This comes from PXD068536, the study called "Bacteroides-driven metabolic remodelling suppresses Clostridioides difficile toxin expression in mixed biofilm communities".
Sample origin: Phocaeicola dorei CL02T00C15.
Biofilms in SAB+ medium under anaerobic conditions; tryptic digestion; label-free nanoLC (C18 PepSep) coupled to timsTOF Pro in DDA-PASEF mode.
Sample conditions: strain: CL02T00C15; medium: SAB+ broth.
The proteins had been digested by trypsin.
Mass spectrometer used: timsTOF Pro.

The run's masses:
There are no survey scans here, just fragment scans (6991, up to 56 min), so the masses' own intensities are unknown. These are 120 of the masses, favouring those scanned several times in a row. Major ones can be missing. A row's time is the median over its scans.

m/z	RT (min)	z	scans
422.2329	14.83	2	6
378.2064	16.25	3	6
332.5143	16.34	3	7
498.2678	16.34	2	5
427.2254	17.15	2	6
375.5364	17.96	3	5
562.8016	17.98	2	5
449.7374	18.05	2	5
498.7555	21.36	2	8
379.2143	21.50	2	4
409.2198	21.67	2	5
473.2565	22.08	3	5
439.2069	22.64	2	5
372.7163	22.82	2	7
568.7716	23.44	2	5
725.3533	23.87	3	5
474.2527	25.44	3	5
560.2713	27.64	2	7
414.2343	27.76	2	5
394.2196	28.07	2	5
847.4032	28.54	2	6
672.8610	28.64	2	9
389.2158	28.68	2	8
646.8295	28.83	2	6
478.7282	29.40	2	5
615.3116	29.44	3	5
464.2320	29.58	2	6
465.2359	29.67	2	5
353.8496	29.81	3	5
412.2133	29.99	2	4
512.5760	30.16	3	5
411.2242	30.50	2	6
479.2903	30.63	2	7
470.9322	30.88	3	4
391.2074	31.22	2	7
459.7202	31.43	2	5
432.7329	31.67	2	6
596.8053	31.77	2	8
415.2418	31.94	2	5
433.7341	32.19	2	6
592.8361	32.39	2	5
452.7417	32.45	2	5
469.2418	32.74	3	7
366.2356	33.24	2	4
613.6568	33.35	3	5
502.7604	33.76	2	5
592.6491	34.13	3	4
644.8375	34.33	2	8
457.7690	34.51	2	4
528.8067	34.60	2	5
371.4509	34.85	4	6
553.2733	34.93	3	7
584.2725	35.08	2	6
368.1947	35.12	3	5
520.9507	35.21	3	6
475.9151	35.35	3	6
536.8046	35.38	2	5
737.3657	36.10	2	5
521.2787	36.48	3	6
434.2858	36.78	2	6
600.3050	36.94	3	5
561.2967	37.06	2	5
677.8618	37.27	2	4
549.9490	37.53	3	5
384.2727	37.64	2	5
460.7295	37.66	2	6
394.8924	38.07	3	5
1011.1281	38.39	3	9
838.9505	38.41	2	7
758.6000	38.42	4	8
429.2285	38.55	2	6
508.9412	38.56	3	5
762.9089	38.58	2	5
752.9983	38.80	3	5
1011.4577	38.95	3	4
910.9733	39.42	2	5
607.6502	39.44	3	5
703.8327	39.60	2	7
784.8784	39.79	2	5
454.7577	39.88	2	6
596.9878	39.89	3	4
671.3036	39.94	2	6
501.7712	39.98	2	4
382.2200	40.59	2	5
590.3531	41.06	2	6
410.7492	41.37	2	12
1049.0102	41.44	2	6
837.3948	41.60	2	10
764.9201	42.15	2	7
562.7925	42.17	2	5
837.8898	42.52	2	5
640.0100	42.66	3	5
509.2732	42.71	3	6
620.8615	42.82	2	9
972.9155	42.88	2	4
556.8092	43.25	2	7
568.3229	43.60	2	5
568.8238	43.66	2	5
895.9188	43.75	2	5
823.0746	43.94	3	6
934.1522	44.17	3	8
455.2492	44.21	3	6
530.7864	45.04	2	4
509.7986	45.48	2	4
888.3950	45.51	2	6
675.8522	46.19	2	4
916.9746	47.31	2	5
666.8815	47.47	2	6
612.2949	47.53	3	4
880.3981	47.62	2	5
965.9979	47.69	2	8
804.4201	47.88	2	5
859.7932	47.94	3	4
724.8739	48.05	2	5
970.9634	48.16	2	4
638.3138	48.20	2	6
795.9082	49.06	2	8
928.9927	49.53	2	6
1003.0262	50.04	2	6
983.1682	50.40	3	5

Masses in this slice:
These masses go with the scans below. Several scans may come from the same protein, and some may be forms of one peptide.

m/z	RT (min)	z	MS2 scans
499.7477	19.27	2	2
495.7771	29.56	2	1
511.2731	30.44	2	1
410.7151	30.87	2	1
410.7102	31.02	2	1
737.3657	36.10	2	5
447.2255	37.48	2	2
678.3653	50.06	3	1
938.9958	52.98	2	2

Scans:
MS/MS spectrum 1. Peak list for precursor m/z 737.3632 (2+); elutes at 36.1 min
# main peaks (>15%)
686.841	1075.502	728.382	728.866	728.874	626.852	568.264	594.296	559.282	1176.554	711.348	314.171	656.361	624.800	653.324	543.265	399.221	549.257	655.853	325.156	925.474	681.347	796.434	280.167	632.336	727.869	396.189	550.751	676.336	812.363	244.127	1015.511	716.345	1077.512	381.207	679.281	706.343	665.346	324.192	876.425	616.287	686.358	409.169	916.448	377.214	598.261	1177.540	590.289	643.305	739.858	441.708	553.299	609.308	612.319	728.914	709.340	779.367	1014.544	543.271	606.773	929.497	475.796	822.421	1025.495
Proposed peptide: TPVTGSYIDYTTR (99%)
Interpreted peaks: 280.17 b(3)-H2O | 377.21 y(3) | 381.21 b(4)-H2O | 399.22 b(4) | 409.17 internal TGSY | 543.27 b(6) | 686.84 y(12)^2 | 706.34 b(7) | 916.45 b(9)-H2O | 1075.50 y(9) | 1176.55 y(10)

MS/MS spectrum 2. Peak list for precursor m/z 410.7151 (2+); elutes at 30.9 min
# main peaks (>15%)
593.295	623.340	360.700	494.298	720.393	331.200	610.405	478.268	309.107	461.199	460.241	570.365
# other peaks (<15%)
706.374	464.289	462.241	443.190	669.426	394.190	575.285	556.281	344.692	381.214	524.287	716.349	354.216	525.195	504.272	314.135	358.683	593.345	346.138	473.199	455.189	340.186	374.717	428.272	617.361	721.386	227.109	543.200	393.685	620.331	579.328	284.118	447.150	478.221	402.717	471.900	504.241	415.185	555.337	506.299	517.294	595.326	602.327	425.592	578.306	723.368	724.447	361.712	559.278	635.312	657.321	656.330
Proposed peptide: NIDFSPK (95%)
Interpreted peaks: 331.20 y(3) | 344.69 y(6)-H2O^2 | 473.20 b(4)-NH3 | 478.27 y(4) | 575.29 y(5)-H2O | 593.30 y(5) | 706.37 y(6)
Probably co-isolated: TPESFIK (2+, m/z 411.22): 415.19 b(4) | 494.30 y(4) | 623.34 y(5) | 720.39 y(6)

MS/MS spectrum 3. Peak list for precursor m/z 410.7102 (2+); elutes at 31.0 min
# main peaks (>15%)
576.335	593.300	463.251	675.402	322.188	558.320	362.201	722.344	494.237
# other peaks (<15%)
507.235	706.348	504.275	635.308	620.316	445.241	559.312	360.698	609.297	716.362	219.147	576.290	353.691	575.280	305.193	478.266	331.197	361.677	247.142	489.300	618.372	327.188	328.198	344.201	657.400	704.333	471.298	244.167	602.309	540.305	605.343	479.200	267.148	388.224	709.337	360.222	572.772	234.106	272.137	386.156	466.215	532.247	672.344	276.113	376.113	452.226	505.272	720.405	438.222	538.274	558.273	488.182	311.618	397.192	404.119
Same precursor as scan 2 and at about the same time. Recurring here: that scan's y(3), y(4) and y(5).
Proposed peptide: NIDFSPK (90%)
Interpreted peaks: 244.17 y(2) | 331.20 y(3) | 353.69 y(6)^2 | 478.27 y(4) | 575.28 y(5)-H2O | 593.30 y(5)

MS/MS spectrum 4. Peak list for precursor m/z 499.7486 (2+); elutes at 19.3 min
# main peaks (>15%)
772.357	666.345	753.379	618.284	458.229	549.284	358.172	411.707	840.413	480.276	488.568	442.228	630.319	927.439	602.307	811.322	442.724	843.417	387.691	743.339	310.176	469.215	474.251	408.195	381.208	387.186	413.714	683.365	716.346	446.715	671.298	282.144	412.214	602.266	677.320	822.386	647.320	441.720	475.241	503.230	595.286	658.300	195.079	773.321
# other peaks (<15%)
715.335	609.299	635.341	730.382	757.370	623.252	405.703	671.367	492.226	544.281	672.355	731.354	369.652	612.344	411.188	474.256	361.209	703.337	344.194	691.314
Proposed peptide: ASSSGEVAYK (90%)
Interpreted peaks: 310.18 y(2) | 381.21 y(3) | 411.71 y(8)-H2O^2 | 480.28 y(4) | 618.28 b(7) | 666.35 y(6) | 671.30 b(8)-H2O | 753.38 y(7) | 822.39 y(8)-H2O | 840.41 y(8) | 927.44 y(9)

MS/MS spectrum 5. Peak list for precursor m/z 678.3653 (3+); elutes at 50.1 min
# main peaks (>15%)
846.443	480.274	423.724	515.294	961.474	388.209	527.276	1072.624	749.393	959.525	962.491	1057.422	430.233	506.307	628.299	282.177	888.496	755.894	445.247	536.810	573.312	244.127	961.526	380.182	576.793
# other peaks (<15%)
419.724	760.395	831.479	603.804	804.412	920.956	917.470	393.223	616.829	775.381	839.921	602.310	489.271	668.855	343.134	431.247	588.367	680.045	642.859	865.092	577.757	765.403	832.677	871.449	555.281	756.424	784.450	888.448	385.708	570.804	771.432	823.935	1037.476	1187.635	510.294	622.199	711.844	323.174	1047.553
Proposed peptide: RTGVTYPLALDPGADIFAR (99%)
Interpreted peaks: 388.21 b(7)^2 | 393.22 y(3) | 423.72 y(8)^2 | 445.25 internal YPLA | 480.27 b(9)^2 | 506.31 y(4) | 510.29 internal PLALD | 515.29 b(5) | 536.81 b(10)^2 | 573.31 y(11)^2 | 642.86 b(12)^2 | 749.39 y(7) | 755.89 b(15)-NH3^2 | 846.44 y(8) | 888.50 b(8) | 959.53 b(9) | 961.47 y(9) | 1072.62 b(10) | 1187.64 b(11)

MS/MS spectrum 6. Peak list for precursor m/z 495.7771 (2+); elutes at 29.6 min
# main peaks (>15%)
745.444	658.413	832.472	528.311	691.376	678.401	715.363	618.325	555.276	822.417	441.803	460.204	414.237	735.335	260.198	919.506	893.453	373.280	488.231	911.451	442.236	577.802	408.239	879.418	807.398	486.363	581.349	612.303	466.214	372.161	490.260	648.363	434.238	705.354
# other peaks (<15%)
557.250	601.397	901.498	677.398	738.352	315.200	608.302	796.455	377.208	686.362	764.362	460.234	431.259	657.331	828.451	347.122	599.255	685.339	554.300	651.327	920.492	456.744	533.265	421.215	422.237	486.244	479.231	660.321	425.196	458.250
Proposed peptide: ASSSGDIIIK (99%)
Interpreted peaks: 260.20 y(2) | 347.12 internal SSGD | 373.28 y(3) | 486.36 y(4) | 601.40 y(5) | 658.41 y(6) | 745.44 y(7) | 832.47 y(8) | 901.50 y(9)-H2O | 919.51 y(9)

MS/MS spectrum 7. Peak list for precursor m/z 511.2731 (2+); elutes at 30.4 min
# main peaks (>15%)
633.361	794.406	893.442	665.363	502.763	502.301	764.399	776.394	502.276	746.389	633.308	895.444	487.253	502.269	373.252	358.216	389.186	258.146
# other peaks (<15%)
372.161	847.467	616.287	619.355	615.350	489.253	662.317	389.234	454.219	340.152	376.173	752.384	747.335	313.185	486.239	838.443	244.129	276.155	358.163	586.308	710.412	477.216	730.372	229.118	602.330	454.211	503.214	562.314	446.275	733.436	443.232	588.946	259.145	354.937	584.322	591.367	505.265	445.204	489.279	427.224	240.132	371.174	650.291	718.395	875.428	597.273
Proposed peptide: KEMPFIEK (99%)
Interpreted peaks: 240.13 b(2)-H2O | 258.15 b(2) | 276.16 y(2) | 371.17 b(3)-H2O | 372.16 b(3)-NH3 | 389.19 b(3) | 389.23 y(3) | 486.24 b(4) | 487.25 internal PFIE | 489.25 internal MPFI | 502.27 precursor-H2O^2 | 502.76 precursor-NH3^2 | 615.35 y(5)-H2O | 616.29 b(5)-NH3 | 633.31 b(5) | 633.36 y(5) | 718.40 a(6) | 746.39 b(6) | 764.40 y(6) | 875.43 b(7) | 893.44 y(7)

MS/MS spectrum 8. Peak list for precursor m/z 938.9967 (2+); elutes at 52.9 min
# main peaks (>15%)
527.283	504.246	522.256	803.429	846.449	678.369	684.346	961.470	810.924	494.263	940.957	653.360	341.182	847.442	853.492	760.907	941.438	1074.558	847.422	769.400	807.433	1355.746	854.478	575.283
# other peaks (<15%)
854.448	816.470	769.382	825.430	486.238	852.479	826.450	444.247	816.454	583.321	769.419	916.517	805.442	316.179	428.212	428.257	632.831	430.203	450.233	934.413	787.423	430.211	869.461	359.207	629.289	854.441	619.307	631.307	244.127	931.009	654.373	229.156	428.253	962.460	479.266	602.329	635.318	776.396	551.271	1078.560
Compared with scan 5, this peptide measures about 156.10 Da lighter. The peaks in common include that scan's y(8) and y(9). Shifted by that mass: that scan's b(9) to 803.43 (b(8) here), b(10) to 916.52 (b(9) here).
Proposed peptide: TGVTYPLALDPGADIFAR (90%)
Interpreted peaks: 341.18 b(4)-H2O | 494.26 a(5) | 504.25 b(5)-H2O | 522.26 b(5) | 619.31 b(6) | 678.37 y(13)^2 | 803.43 b(8) | 846.45 y(8) | 916.52 b(9) | 961.47 y(9) | 1074.56 y(10) | 1355.75 y(13)

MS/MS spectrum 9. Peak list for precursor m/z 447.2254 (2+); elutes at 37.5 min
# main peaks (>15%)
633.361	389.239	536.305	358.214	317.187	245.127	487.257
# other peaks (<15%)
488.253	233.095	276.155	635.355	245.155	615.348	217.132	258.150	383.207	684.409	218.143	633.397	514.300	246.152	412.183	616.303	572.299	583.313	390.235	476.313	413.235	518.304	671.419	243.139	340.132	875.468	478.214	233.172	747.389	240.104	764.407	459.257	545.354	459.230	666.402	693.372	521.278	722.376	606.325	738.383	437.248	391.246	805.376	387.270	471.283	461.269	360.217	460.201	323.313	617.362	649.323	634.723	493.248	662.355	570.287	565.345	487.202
Relative to scan 7, this peptide measures about 128.10 Da lighter. Shared peaks include that scan's y(2), y(3), y(5) and y(6).
Proposed peptide: EMPFIEK (99%)
Interpreted peaks: 217.13 internal PF-CO | 233.10 a(2) | 245.13 internal PF | 258.15 y(2)-H2O | 276.16 y(2) | 317.19 y(5)^2 | 340.13 b(3)-H2O | 358.21 internal PFI | 389.24 y(3) | 487.20 b(4)-H2O | 487.26 internal PFIE | 518.30 y(4)-H2O | 536.31 y(4) | 615.35 y(5)-H2O | 633.36 y(5) | 747.39 y(6)-NH3 | 764.41 y(6)

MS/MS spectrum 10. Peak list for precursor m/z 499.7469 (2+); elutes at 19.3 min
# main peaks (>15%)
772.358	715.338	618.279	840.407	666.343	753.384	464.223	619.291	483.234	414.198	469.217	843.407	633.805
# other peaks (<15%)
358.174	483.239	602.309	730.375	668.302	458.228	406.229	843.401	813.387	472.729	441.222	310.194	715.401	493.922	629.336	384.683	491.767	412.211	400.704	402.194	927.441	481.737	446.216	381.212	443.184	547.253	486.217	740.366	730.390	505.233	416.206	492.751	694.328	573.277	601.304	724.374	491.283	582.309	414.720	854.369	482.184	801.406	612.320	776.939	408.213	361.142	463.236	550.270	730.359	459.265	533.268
Same precursor as scan 4 and at about the same time. Recurring here: scan 4's b(7), y(3), y(6), y(7), y(8) and y(9).
Proposed peptide: ASSSGEVAYK (98%)
Interpreted peaks: 381.21 y(3) | 464.22 y(9)^2 | 618.28 b(7) | 666.34 y(6) | 753.38 y(7) | 840.41 y(8) | 927.44 y(9)

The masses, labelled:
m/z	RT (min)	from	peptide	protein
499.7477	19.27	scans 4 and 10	ASSSGEVAYK	DUF2807 domain-containing protein (A0A1Y4PSG1)
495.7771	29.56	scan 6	ASSSGDIIIK	DUF2807 domain-containing protein (A0A1Y4PSG1)
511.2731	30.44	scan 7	KEMPFIEK	TlpA family protein disulfide reductase (A0A4Q5HTY2)
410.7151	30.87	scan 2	NIDFSPK	DUF2807 domain-containing protein (A0A1Y4PSG1)
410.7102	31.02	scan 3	NIDFSPK	DUF2807 domain-containing protein (A0A1Y4PSG1)
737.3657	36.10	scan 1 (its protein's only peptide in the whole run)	TPVTGSYIDYTTR	Glpgli family protein (A0A858XRV5) (rests on one peptide)
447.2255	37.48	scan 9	EMPFIEK	TlpA family protein disulfide reductase (A0A4Q5HTY2)
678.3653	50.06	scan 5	RTGVTYPLALDPGADIFAR	TlpA family protein disulfide reductase (A0A4Q5HTY2)
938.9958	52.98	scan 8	TGVTYPLALDPGADIFAR	TlpA family protein disulfide reductase (A0A4Q5HTY2)

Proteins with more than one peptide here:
- Scans 2, 3, 4, 6 and 10: 3 peptides of DUF2807 domain-containing protein (E1I98_22390, A0A1Y4PSG1). These scans cover residues 117-126, 256-265 and 270-276 of its 283 residues.
- Scans 5, 7, 8 and 9: 4 peptides of TlpA family protein disulfide reductase (F2Y51_03190, A0A4Q5HTY2). These scans cover residues 77-84 and 116-134 of its 180 residues.